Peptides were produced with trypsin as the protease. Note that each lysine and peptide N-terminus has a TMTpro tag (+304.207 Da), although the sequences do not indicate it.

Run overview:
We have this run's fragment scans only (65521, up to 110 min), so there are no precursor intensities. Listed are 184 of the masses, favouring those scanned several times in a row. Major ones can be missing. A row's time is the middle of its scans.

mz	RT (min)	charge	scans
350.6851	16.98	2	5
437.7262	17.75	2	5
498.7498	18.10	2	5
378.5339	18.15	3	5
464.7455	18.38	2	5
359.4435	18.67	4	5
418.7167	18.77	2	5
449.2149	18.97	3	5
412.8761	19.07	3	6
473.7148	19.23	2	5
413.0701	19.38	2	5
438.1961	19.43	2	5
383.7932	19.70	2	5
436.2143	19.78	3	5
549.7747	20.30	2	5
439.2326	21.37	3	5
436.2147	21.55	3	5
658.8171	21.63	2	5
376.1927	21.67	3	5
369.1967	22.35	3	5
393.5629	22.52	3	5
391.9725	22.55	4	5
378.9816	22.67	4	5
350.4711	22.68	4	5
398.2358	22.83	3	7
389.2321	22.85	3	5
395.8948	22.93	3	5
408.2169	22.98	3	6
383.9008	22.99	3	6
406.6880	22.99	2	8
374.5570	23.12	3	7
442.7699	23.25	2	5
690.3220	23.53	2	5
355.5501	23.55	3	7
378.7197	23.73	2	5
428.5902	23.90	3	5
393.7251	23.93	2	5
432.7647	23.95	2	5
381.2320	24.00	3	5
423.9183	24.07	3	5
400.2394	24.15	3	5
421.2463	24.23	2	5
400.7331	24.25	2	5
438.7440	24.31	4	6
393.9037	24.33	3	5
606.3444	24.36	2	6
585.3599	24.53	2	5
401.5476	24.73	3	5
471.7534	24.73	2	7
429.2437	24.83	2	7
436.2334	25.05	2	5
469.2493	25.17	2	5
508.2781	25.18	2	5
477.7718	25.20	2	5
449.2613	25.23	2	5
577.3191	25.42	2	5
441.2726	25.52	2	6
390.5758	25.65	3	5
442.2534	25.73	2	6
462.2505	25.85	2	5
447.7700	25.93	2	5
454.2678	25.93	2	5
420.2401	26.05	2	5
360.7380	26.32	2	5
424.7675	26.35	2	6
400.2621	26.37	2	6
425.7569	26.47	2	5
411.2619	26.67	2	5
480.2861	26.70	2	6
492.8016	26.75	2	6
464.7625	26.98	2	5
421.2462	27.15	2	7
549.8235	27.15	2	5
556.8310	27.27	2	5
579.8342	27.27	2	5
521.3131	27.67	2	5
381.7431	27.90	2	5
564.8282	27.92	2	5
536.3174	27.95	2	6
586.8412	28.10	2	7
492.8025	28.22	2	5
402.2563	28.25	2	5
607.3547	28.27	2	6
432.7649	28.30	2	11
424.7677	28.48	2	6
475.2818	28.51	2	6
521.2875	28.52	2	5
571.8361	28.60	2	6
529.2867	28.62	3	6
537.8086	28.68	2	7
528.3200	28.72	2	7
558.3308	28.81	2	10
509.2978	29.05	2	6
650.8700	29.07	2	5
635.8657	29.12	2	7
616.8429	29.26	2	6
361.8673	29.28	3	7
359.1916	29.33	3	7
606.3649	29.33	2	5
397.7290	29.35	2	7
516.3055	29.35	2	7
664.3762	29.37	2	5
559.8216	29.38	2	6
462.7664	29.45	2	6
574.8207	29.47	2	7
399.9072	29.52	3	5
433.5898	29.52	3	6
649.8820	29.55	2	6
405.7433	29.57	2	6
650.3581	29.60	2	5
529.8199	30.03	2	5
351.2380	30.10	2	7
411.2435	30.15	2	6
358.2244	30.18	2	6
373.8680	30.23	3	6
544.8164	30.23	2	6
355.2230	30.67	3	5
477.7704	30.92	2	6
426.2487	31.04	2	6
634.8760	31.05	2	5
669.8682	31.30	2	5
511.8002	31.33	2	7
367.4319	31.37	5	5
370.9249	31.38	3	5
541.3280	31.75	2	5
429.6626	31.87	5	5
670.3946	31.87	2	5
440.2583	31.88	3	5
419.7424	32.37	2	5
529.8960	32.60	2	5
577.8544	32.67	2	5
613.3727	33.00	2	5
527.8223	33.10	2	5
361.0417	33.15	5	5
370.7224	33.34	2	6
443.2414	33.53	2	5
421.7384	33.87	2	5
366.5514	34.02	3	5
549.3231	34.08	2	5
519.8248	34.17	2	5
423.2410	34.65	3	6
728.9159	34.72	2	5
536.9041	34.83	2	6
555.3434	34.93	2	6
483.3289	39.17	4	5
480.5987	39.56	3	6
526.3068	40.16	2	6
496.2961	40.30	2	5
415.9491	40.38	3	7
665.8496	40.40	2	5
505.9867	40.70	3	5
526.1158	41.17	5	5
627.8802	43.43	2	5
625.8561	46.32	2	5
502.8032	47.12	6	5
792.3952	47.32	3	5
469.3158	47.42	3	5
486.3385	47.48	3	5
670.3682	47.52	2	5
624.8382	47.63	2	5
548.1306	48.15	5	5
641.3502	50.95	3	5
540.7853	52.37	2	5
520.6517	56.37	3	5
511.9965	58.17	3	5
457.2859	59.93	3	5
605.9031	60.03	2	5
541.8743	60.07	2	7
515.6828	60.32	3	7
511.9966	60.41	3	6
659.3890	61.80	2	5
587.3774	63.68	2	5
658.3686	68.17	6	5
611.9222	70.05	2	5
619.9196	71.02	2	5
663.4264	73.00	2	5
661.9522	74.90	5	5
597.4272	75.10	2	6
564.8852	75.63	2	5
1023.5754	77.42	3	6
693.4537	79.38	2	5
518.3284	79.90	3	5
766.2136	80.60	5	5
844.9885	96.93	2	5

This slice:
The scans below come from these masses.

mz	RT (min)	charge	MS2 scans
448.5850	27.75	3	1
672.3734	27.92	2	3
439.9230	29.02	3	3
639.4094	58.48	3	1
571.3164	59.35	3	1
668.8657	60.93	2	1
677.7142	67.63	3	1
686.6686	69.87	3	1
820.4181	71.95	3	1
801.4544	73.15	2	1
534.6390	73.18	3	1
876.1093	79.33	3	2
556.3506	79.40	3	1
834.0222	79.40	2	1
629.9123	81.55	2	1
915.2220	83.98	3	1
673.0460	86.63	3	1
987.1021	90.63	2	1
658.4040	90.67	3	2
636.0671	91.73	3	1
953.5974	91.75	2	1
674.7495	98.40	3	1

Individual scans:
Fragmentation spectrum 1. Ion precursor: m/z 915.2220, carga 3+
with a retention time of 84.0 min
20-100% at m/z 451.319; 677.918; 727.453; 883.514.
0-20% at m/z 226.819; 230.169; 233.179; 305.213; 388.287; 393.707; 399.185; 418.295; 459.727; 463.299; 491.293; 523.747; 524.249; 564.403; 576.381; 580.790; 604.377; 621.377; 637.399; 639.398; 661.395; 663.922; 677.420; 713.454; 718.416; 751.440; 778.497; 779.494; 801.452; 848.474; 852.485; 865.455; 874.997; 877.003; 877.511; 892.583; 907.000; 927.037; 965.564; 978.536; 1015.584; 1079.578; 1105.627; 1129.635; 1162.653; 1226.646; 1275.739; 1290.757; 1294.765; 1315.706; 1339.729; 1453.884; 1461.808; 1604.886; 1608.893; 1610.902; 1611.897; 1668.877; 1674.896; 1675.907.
Candidates, best first:
  LNKYNLVPSDVISQIK, 0.99
Matched peaks: 451.319 [y1], 564.403 [y2], 779.494 [y4], 892.583 [y5], 1290.757 [y9], 418.295 [b1], 621.377 [b5 2+], 677.918 [b6 2+], 727.453 [b7 2+], 877.003 [b10 2+], 399.185 [int(VPSD)], 305.213 [tag ion], 877.511 [b10 2+ M+1]
Likely interfering peptide: WLGGM(ox)LTNWK, charge 2, m/z 915.52; its peaks: 604.377 [b2], 637.399 [y2], 661.395 [b3], 718.416 [b4], 751.440 [y3], 852.485 [y4], 865.455 [b5], 978.536 [b6], 1079.578 [b7], 1226.646 [y8], 1339.729 [y9]

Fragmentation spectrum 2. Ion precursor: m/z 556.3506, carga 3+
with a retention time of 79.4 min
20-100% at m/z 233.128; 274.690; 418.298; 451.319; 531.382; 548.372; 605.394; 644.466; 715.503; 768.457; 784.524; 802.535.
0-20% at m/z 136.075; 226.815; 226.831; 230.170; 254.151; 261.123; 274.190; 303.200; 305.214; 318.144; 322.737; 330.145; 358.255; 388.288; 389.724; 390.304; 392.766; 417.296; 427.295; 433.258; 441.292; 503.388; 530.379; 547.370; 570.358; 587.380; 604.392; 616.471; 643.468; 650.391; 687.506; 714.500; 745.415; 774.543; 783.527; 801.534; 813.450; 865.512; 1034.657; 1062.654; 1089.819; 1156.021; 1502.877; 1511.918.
Candidates, best first:
  LLLASPYGPK, 0.99
Matched peaks: 451.319 [y1], 548.372 [y2], 274.690 [y2 2+], 605.394 [y3], 303.200 [y3 2+], 768.457 [y4], 865.512 [y5], 433.258 [y5 2+], 418.298 [b1], 531.382 [b2], 644.466 [b3], 715.503 [b4], 802.535 [b5], 1062.654 [b7], 587.380 [y3-H2O], 784.524 [b5-H2O], 390.304 [a1], 503.388 [a2], 616.471 [a3], 687.506 [a4], 774.543 [a5], 1034.657 [a7], 233.128 [int(PY-CO)], 261.123 [int(PY)], 318.144 [int(PYG)], 136.075 [immonium Y], 305.214 [tag ion]

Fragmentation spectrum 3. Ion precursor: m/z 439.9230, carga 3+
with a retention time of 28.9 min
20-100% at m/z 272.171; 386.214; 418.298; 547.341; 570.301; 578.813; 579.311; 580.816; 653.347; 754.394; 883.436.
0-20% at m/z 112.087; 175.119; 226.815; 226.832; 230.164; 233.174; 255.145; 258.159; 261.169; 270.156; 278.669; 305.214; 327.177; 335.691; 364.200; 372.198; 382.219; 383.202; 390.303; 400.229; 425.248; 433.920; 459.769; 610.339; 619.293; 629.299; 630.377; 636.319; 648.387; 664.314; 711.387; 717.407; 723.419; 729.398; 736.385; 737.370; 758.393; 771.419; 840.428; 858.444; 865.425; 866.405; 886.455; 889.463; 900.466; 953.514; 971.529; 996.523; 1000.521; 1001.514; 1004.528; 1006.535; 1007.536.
Candidates, best first:
  LETNRQPR, 0.99
Matched peaks: 175.119 [y1], 272.171 [y2], 400.229 [y3], 278.669 [y4 2+], 335.691 [y5 2+], 771.419 [y6], 386.214 [y6 2+], 900.466 [y7], 418.298 [b1], 547.341 [b2], 648.387 [b3], 459.769 [b5 2+], 255.145 [y2-NH3], 382.219 [y3-H2O], 383.202 [y3-NH3], 270.156 [y4-NH3 2+], 653.347 [y5-NH3], 327.177 [y5-NH3 2+], 754.394 [y6-NH3], 883.436 [y7-NH3], 630.377 [b3-H2O], 390.303 [a1], 433.920 [precursor-H2O 3+], 372.198 [int(TNR)], 112.087 [immonium R-NH3], 305.214 [tag ion]

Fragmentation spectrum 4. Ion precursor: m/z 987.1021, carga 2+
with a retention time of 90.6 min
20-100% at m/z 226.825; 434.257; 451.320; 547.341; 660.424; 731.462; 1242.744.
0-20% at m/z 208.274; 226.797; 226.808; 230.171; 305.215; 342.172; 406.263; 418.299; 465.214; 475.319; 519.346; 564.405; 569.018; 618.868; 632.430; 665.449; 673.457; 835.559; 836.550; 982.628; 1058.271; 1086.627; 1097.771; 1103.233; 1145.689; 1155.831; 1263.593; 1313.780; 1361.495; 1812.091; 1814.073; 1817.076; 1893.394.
Candidates, best first:
  ELIAPYFGLTLK, 0.99
Matched peaks: 451.320 [y1], 564.405 [y2], 665.449 [y3], 835.559 [y5], 982.628 [y6], 1145.689 [y7], 1242.744 [y8], 1313.780 [y9], 434.257 [b1], 547.341 [b2], 660.424 [b3], 731.462 [b4], 406.263 [a1], 519.346 [a2], 632.430 [a3], 465.214 [int(PYFG)], 305.215 [tag ion]

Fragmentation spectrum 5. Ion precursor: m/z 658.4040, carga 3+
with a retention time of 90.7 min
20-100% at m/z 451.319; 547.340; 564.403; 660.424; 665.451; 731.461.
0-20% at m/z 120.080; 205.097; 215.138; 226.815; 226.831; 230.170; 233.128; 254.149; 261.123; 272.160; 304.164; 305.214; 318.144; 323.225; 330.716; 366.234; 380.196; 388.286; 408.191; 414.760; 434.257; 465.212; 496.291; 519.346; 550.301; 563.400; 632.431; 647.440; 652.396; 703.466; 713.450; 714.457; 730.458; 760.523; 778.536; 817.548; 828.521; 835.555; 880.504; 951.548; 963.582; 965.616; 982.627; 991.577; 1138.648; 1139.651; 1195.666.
Same neutral mass as scan 4, in a different charge state and at about the same time. Recurring here: that scan's b2, b3, b4, y1, y2, y3, y5 and y6.
Candidates, best first:
  ELIAPYFGLTLK, 0.99
Matched peaks: 451.319 [y1], 564.403 [y2], 665.451 [y3], 778.536 [y4], 835.555 [y5], 982.627 [y6], 434.257 [b1], 547.340 [b2], 660.424 [b3], 731.461 [b4], 828.521 [b5], 991.577 [b6], 1138.648 [b7], 1195.666 [b8], 647.440 [y3-H2O], 760.523 [y4-H2O], 817.548 [y5-H2O], 713.450 [b4-H2O], 519.346 [a2], 632.431 [a3], 703.466 [a4], 963.582 [a6], 652.396 [precursor-H2O 3+], 205.097 [int(FG)], 215.138 [int(LT)], 233.128 [int(PY-CO)], 254.149 [int(GLT-H2O)], 261.123 [int(PY)], 272.160 [int(GLT)], 408.191 [int(PYF)], 465.212 [int(PYFG)], 120.080 [immonium F], 305.214 [tag ion], 1139.651 [b7 M+1]

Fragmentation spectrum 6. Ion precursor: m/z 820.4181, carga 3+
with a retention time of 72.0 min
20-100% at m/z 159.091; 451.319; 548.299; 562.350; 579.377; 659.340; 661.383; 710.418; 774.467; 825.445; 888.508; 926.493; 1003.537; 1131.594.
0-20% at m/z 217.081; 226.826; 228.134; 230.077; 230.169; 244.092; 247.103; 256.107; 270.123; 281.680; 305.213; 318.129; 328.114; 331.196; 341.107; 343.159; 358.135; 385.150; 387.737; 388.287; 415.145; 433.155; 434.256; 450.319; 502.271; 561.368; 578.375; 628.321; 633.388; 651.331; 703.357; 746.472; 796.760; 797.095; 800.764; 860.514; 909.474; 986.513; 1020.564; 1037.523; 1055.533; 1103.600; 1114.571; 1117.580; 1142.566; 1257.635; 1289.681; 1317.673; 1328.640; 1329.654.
Candidates, best first:
  ENLLNDQWSETDMQK, 0.99
Matched peaks: 451.319 [y1], 579.377 [y2], 710.418 [y3], 825.445 [y4], 926.493 [y5], 1055.533 [y6], 1142.566 [y7], 1328.640 [y8], 434.256 [b1], 548.299 [b2], 661.383 [b3], 774.467 [b4], 888.508 [b5], 1003.537 [b6], 1131.594 [b7], 1317.673 [b8], 561.368 [y2-H2O], 562.350 [y2-NH3], 281.680 [y2-NH3 2+], 909.474 [y5-NH3], 1037.523 [y6-H2O], 986.513 [b6-NH3], 1114.571 [b7-NH3], 633.388 [a3], 746.472 [a4], 860.514 [a5], 1103.600 [a7], 1289.681 [a8], 217.081 [int(SE)], 228.134 [int(NL)], 230.077 [int(ND)], 244.092 [int(DQ)], 318.129 [int(SET)], 343.159 [int(LND)], 358.135 [int(NDQ)], 433.155 [int(SETD)], 159.091 [immonium W], 305.213 [tag ion], 1329.654 [y8 M+1]

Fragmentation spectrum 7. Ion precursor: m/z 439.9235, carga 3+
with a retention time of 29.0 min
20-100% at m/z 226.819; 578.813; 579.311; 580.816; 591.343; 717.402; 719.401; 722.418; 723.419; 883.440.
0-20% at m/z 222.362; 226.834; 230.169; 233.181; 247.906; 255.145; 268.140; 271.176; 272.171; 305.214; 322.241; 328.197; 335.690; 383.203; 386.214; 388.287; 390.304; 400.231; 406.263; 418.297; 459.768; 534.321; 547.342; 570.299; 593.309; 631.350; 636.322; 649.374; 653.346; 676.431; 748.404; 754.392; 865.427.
Same precursor as scan 3 and at about the same time. Shared peaks include that scan's b1, b2, b5 2+, y2, y3, y5 2+ and y6 2+.
Candidates, best first:
  LETNRQPR, 0.99
Matched peaks: 272.171 [y2], 400.231 [y3], 335.690 [y5 2+], 386.214 [y6 2+], 418.297 [b1], 547.342 [b2], 459.768 [b5 2+], 255.145 [y2-NH3], 383.203 [y3-NH3], 653.346 [y5-NH3], 754.392 [y6-NH3], 883.440 [y7-NH3], 390.304 [a1], 305.214 [tag ion]

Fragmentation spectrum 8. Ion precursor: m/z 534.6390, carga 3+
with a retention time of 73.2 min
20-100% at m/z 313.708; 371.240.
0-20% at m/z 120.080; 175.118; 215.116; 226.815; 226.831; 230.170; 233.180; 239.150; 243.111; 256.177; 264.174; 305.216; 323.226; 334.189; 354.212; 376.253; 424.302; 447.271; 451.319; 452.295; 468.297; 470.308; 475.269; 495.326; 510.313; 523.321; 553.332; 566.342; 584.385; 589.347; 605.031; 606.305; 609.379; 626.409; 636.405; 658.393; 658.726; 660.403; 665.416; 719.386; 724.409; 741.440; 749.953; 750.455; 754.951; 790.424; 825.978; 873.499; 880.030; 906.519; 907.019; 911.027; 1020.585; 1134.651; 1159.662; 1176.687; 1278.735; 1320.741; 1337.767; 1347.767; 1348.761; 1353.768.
Candidates, best first:
  DDALAFVDK, 0.90
Matched peaks: 451.319 [y1], 566.342 [y2], 665.416 [y3], 606.305 [b3], 719.386 [b4], 790.424 [b5], 120.080 [immonium F], 305.216 [tag ion]

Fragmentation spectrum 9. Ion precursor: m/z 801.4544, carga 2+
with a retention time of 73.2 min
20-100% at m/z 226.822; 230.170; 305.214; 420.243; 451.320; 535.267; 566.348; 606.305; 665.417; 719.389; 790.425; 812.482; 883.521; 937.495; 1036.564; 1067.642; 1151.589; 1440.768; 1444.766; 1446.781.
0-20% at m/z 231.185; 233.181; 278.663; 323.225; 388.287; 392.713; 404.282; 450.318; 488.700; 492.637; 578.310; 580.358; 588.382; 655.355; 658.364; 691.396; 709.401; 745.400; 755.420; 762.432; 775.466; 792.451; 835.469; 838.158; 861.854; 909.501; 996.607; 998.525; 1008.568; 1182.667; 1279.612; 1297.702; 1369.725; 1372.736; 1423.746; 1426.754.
The same neutral mass as scan 8, at another charge and at about the same time. Shared peaks include that scan's b3, b4, b5, y1, y2 and y3.
Candidates, best first:
  DDALAFVDK, 0.99
Matched peaks: 451.320 [y1], 566.348 [y2], 665.417 [y3], 812.482 [y4], 883.521 [y5], 996.607 [y6], 1067.642 [y7], 1182.667 [y8], 420.243 [b1], 535.267 [b2], 606.305 [b3], 719.389 [b4], 790.425 [b5], 937.495 [b6], 1036.564 [b7], 1151.589 [b8], 578.310 [a3], 691.396 [a4], 762.432 [a5], 909.501 [a6], 1008.568 [a7], 792.451 [precursor-H2O 2+], 305.214 [tag ion]

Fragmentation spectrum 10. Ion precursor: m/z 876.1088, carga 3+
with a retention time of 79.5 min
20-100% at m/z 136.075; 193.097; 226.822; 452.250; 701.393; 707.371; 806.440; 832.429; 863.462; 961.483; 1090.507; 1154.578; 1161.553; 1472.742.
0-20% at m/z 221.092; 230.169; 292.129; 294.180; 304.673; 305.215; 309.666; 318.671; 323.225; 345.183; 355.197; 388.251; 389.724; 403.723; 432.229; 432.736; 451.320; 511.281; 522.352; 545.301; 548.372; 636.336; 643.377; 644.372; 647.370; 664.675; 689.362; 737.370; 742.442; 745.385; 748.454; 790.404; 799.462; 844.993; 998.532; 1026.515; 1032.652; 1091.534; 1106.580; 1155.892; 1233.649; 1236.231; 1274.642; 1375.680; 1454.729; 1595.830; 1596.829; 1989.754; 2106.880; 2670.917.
Candidates, best first:
  M(ox)PSAVGYQPTLAEEMGVLQER, 0.99
Matched peaks: 545.301 [y4], 644.372 [y5], 701.393 [y6], 832.429 [y7], 961.483 [y8], 1090.507 [y9], 1161.553 [y10], 1274.642 [y11], 1375.680 [y12], 1472.742 [y13], 452.250 [b1], 636.336 [b3], 707.371 [b4], 806.440 [b5], 863.462 [b6], 1026.515 [b7], 1154.578 [b8], 1454.729 [y13-H2O], 643.377 [b4-CH4SO], 689.362 [b4-H2O], 742.442 [b5-CH4SO], 799.462 [b6-CH4SO], 998.532 [a7], 193.097 [int(GY-CO)], 221.092 [int(GY)], 292.129 [int(YQ)], 355.197 [int(PSAV)], 136.075 [immonium Y], 305.215 [tag ion]

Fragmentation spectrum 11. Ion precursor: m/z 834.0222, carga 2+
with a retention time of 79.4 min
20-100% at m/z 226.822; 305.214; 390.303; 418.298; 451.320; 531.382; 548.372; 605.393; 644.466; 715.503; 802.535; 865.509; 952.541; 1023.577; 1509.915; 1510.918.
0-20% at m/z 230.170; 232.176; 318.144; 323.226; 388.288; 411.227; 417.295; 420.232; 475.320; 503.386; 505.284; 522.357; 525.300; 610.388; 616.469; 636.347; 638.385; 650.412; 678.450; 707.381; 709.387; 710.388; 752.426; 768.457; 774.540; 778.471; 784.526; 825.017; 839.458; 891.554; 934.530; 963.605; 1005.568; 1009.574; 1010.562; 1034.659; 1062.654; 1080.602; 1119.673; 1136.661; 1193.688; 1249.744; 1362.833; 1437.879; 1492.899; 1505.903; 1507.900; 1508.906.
Same neutral mass as scan 2, at another charge and at about the same time. Recurring here: that scan's b4, b5, b7, y1, y2, y3, y4 and y5.
Candidates, best first:
  LLLASPYGPK, 0.99
Matched peaks: 451.320 [y1], 548.372 [y2], 605.393 [y3], 768.457 [y4], 865.509 [y5], 952.541 [y6], 1023.577 [y7], 1136.661 [y8], 1249.744 [y9], 418.298 [b1], 531.382 [b2], 644.466 [b3], 715.503 [b4], 802.535 [b5], 1062.654 [b7], 1119.673 [b8], 934.530 [y6-H2O], 1005.568 [y7-H2O], 784.526 [b5-H2O], 390.303 [a1], 503.386 [a2], 616.469 [a3], 774.540 [a5], 1034.659 [a7], 825.017 [precursor-H2O 2+], 318.144 [int(PYG)], 305.214 [tag ion]

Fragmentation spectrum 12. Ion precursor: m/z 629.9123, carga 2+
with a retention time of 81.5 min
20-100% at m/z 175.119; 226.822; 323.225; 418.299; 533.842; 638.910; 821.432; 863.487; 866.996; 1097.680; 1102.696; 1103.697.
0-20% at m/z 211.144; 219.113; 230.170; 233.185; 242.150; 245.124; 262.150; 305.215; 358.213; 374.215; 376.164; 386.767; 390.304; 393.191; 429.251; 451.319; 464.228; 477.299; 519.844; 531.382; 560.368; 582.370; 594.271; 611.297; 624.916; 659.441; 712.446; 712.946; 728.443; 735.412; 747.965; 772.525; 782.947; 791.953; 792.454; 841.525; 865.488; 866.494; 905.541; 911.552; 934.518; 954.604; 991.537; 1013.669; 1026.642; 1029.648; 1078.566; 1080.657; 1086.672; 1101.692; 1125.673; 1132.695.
Candidates, best first:
  LIQILQAR, 0.99
Matched peaks: 175.119 [y1], 374.215 [y3], 728.443 [y6], 841.525 [y7], 418.299 [b1], 531.382 [b2], 659.441 [b3], 772.525 [b4], 1013.669 [b6], 390.304 [a1], 305.215 [tag ion]

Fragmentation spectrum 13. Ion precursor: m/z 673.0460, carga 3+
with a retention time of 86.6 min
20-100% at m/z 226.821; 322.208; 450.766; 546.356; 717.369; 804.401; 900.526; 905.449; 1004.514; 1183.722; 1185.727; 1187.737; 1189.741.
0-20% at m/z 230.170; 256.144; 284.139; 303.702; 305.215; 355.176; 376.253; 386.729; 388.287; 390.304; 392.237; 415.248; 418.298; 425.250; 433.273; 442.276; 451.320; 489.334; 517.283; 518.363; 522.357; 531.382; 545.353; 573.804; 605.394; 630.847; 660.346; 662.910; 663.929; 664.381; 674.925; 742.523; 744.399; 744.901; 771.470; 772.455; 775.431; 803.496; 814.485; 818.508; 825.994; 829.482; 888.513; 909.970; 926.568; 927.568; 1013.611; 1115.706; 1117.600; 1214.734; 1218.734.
Candidates, best first:
  AGIPWAIVTSGSMPVAR, 0.99
Matched peaks: 442.276 [y4], 660.346 [y6], 717.369 [y7], 804.401 [y8], 905.449 [y9], 1004.514 [y10], 1117.600 [y11], 376.253 [b1], 433.273 [b2], 546.356 [b3], 829.482 [b5], 900.526 [b6], 1013.611 [b7], 425.250 [y4-NH3], 518.363 [a3], 256.144 [int(PW-CO)], 284.139 [int(PW)], 355.176 [int(PWA)], 305.215 [tag ion]

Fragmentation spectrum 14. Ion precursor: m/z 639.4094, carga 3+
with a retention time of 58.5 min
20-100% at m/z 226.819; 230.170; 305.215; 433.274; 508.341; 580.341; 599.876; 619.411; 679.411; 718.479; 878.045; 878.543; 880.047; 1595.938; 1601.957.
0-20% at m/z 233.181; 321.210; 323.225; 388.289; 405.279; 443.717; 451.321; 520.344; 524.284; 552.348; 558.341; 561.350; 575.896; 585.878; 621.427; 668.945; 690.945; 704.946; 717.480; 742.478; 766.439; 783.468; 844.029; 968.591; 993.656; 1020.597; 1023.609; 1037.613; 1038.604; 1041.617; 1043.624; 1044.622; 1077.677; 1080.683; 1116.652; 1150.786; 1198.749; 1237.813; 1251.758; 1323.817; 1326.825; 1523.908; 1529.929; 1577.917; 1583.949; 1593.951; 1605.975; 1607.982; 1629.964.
Candidates, best first:
  QFVSKPIGK, 0.99
Matched peaks: 451.321 [y1], 508.341 [y2], 621.427 [y3], 718.479 [y4], 1150.786 [y5], 575.896 [y5 2+], 1237.813 [y6], 619.411 [y6 2+], 668.945 [y7 2+], 742.478 [y8 2+], 433.274 [b1], 580.341 [b2], 679.411 [b3], 766.439 [b4], 1198.749 [b5], 599.876 [b5 2+], 704.946 [b7 2+], 405.279 [a1], 552.348 [a2], 305.215 [tag ion]

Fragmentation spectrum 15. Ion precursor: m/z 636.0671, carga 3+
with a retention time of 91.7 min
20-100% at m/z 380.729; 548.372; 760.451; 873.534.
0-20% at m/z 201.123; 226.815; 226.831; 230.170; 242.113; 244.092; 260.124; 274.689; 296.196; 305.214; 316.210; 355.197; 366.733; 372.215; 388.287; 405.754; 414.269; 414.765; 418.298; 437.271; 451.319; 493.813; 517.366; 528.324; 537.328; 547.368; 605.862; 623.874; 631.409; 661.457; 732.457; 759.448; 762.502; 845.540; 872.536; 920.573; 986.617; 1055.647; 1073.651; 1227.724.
Candidates, best first:
  LVNELLSATLPK, 0.99
Matched peaks: 451.319 [y1], 548.372 [y2], 274.689 [y2 2+], 661.457 [y3], 762.502 [y4], 920.573 [y6], 418.298 [b1], 517.366 [b2], 631.409 [b3], 760.451 [b4], 873.534 [b5], 986.617 [b6], 1073.651 [b7], 1055.647 [b7-H2O], 1227.724 [b9-H2O], 732.457 [a4], 845.540 [a5], 201.123 [int(LS)], 242.113 [int(SAT-H2O)], 244.092 [int(NE)], 260.124 [int(SAT)], 305.214 [tag ion]

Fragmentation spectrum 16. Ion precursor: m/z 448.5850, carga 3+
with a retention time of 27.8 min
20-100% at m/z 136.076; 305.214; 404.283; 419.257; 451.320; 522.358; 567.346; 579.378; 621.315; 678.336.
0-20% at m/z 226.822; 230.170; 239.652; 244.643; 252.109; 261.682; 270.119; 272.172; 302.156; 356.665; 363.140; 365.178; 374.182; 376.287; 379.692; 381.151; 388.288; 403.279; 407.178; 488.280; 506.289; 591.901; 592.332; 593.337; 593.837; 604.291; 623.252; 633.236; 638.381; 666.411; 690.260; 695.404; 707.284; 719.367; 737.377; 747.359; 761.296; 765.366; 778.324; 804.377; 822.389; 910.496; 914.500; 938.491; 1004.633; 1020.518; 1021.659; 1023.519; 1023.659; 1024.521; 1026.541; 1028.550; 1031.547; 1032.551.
Candidates, best first:
  NSDGSGAK, 0.99
Matched peaks: 451.320 [y1], 522.358 [y2], 261.682 [y2 2+], 579.378 [y3], 666.411 [y4], 419.257 [b1], 506.289 [b2], 621.315 [b3], 678.336 [b4], 765.366 [b5], 822.389 [b6], 488.280 [b2-H2O], 604.291 [b3-NH3], 747.359 [b5-H2O], 804.377 [b6-H2O], 737.377 [a5], 305.214 [tag ion]

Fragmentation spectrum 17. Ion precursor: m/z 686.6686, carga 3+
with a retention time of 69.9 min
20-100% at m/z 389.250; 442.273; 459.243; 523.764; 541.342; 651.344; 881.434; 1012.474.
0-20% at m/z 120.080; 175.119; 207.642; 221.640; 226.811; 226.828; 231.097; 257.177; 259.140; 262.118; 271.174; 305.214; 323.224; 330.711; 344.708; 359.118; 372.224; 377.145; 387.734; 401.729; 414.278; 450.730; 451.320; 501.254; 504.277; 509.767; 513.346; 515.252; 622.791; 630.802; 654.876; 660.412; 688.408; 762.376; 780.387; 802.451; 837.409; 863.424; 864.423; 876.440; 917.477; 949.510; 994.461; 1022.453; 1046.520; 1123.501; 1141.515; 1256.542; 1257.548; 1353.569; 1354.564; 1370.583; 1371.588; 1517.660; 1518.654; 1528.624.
Candidates, best first:
  HVFNDEMTEFDLTR, 0.99
Matched peaks: 175.119 [y1], 389.250 [y3], 504.277 [y4], 651.344 [y5], 780.387 [y6], 881.434 [y7], 1012.474 [y8], 1141.515 [y9], 1256.542 [y10], 1370.583 [y11], 1517.660 [y12], 442.273 [b1], 221.640 [b1 2+], 541.342 [b2], 271.174 [b2 2+], 688.408 [b3], 344.708 [b3 2+], 802.451 [b4], 401.729 [b4 2+], 917.477 [b5], 459.243 [b5 2+], 1046.520 [b6], 523.764 [b6 2+], 259.140 [y2-NH3], 372.224 [y3-NH3], 762.376 [y6-H2O], 863.424 [y7-H2O], 994.461 [y8-H2O], 1123.501 [y9-H2O], 1353.569 [y11-NH3], 450.730 [b5-NH3 2+], 515.252 [b6-NH3 2+], 630.802 [b8-H2O 2+], 414.278 [a1], 513.346 [a2], 660.412 [a3], 231.097 [int(TE)], 262.118 [int(FN)], 359.118 [int(NDE)], 377.145 [int(FND)], 120.080 [immonium F], 305.214 [tag ion], 864.423 [y7-H2O M+1], 1257.548 [y10 M+1], 1354.564 [y11-NH3 M+1], 1371.588 [y11 M+1], 1518.654 [y12 M+1]

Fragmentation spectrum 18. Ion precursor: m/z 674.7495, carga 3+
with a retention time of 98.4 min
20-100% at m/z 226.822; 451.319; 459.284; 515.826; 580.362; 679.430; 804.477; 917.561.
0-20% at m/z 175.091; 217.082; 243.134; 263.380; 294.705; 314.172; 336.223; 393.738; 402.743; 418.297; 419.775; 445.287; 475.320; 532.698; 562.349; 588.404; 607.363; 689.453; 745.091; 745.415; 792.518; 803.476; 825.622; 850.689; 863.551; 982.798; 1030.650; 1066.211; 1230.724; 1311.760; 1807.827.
Candidates, best first:
  IGITDILEAIVEK, 0.99
Matched peaks: 451.319 [y1], 580.362 [y2], 679.430 [y3], 792.518 [y4], 863.551 [y5], 418.297 [b1], 475.320 [b2], 588.404 [b3], 689.453 [b4], 804.477 [b5], 917.561 [b6], 1030.650 [b7], 1230.724 [b9], 562.349 [y2-H2O], 217.082 [int(TD)], 243.134 [int(LE)], 314.172 [int(LEA)]

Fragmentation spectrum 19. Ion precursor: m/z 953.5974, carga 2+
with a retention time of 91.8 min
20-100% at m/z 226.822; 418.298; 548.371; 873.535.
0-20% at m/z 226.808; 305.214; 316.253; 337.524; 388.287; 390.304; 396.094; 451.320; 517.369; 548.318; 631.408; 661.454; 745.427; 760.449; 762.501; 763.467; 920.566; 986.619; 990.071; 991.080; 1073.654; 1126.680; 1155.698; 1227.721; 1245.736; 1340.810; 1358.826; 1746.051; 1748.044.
The same neutral mass as scan 15, in a different charge state and at about the same time. Recurring here: scan 15's b5, b6, b7, y1, y2, y3, y4 and y6.
Candidates, best first:
  LVNELLSATLPK, 0.99
Matched peaks: 451.320 [y1], 548.371 [y2], 661.454 [y3], 762.501 [y4], 920.566 [y6], 418.298 [b1], 517.369 [b2], 631.408 [b3], 760.449 [b4], 873.535 [b5], 986.619 [b6], 1073.654 [b7], 1245.736 [b9], 1358.826 [b10], 1126.680 [b8-H2O], 1227.721 [b9-H2O], 1340.810 [b10-H2O], 390.304 [a1], 305.214 [tag ion]

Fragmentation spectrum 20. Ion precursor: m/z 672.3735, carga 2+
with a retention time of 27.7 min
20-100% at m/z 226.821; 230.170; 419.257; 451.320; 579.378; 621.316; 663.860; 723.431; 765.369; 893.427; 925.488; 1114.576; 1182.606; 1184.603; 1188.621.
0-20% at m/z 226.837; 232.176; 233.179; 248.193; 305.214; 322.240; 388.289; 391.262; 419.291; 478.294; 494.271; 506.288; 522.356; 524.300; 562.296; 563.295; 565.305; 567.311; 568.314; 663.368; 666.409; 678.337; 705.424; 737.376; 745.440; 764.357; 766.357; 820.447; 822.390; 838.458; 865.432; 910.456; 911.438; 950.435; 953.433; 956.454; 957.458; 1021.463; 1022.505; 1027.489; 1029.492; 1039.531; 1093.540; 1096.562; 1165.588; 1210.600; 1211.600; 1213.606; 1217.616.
The same neutral mass as scan 16, at another charge and at about the same time. The peaks in common include scan 16's b3, b4, b5, b6, y1, y2, y3 and y4.
Candidates, best first:
  NSDGSGAK, 0.99
Matched peaks: 451.320 [y1], 522.356 [y2], 579.378 [y3], 666.409 [y4], 723.431 [y5], 838.458 [y6], 925.488 [y7], 419.257 [b1], 506.288 [b2], 621.316 [b3], 678.337 [b4], 765.369 [b5], 822.390 [b6], 893.427 [b7], 705.424 [y5-H2O], 820.447 [y6-H2O], 391.262 [a1], 478.294 [a2], 737.376 [a5], 865.432 [a7], 663.368 [precursor-H2O 2+], 663.860 [precursor-NH3 2+], 305.214 [tag ion]

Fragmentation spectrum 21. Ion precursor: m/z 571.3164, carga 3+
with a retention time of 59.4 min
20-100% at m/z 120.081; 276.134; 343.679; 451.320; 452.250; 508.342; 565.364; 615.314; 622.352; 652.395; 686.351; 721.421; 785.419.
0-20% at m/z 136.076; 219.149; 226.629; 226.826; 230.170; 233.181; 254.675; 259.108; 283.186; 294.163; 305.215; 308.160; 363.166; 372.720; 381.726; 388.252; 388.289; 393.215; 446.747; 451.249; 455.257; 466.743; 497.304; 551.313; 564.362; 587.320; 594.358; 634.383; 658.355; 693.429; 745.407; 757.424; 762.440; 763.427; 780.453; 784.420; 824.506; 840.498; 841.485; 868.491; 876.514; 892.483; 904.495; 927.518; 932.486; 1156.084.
Candidates, best first:
  M(ox)YAVFQSGGK, 0.99
Matched peaks: 451.320 [y1], 508.342 [y2], 254.675 [y2 2+], 565.364 [y3], 283.186 [y3 2+], 652.395 [y4], 780.453 [y5], 927.518 [y6], 452.250 [b1], 615.314 [b2], 686.351 [b3], 785.419 [b4], 932.486 [b5], 634.383 [y4-H2O], 762.440 [y5-H2O], 763.427 [y5-NH3], 381.726 [y5-H2O 2+], 455.257 [y6-H2O 2+], 551.313 [b2-CH4SO], 622.352 [b3-CH4SO], 721.421 [b4-CH4SO], 868.491 [b5-CH4SO], 587.320 [a2], 658.355 [a3], 757.424 [a4], 904.495 [a5], 276.134 [int(FQ)], 363.166 [int(FQS)], 120.081 [immonium F], 136.076 [immonium Y], 305.215 [tag ion]

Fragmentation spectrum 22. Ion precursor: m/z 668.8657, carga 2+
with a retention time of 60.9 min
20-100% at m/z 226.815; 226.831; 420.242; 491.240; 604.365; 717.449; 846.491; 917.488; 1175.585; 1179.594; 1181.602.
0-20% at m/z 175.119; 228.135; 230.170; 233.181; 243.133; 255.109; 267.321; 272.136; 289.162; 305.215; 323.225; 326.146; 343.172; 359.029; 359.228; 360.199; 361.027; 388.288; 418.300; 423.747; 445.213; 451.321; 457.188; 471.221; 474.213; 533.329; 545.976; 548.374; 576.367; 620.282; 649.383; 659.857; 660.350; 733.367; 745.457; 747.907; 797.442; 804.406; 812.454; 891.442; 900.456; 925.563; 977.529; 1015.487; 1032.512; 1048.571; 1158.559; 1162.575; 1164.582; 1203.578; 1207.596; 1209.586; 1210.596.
Candidates, best first:
  DLALEMANR, 0.99
Matched peaks: 175.119 [y1], 289.162 [y2], 360.199 [y3], 491.240 [y4], 620.282 [y5], 733.367 [y6], 804.406 [y7], 917.488 [y8], 420.242 [b1], 533.329 [b2], 604.365 [b3], 717.449 [b4], 846.491 [b5], 977.529 [b6], 1048.571 [b7], 272.136 [y2-NH3], 343.172 [y3-NH3], 474.213 [y4-NH3], 900.456 [y8-NH3], 576.367 [a3], 659.857 [precursor-H2O 2+], 660.350 [precursor-NH3 2+], 445.213 [int(ALEM)], 305.215 [tag ion]

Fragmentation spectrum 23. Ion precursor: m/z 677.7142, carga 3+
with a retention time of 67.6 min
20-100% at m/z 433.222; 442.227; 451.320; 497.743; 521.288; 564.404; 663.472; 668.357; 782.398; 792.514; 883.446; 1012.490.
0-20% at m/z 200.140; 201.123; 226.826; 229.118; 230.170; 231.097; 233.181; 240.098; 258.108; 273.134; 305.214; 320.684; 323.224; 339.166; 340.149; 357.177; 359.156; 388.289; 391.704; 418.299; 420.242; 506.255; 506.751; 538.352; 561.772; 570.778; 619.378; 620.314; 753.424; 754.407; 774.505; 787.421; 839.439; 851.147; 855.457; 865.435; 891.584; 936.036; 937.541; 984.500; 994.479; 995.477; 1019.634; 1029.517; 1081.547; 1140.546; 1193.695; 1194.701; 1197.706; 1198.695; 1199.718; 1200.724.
Candidates, best first:
  DTFNTEQVEVIK, 0.99
Matched peaks: 451.320 [y1], 564.404 [y2], 663.472 [y3], 792.514 [y4], 891.584 [y5], 1019.634 [y6], 420.242 [b1], 521.288 [b2], 668.357 [b3], 782.398 [b4], 883.446 [b5], 1012.490 [b6], 1140.546 [b7], 774.505 [y4-H2O], 865.435 [b5-H2O], 994.479 [b6-H2O], 754.407 [a4], 855.457 [a5], 984.500 [a6], 201.123 [int(VE-CO)], 229.118 [int(VE)], 231.097 [int(TE)], 240.098 [int(EQ-H2O)], 258.108 [int(EQ)], 339.166 [int(EQV-H2O)], 357.177 [int(EQV)], 359.156 [int(TEQ)], 305.214 [tag ion], 995.477 [b6-H2O M+1]

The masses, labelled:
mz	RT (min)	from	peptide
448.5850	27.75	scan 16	NSDGSGAK
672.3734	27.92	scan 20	NSDGSGAK
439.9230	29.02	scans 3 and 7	LETNRQPR
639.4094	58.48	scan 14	QFVSKPIGK
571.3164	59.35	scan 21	M(ox)YAVFQSGGK
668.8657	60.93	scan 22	DLALEMANR
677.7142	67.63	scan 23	DTFNTEQVEVIK
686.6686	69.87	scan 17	HVFNDEMTEFDLTR
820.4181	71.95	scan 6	ENLLNDQWSETDMQK
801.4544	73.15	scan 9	DDALAFVDK
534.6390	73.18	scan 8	DDALAFVDK
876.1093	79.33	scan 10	M(ox)PSAVGYQPTLAEEMGVLQER
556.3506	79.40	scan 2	LLLASPYGPK
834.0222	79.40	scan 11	LLLASPYGPK
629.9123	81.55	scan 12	LIQILQAR
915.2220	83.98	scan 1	LNKYNLVPSDVISQIK
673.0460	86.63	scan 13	AGIPWAIVTSGSMPVAR
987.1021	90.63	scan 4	ELIAPYFGLTLK
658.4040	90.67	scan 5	ELIAPYFGLTLK
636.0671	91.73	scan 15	LVNELLSATLPK
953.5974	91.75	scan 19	LVNELLSATLPK
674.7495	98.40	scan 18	IGITDILEAIVEK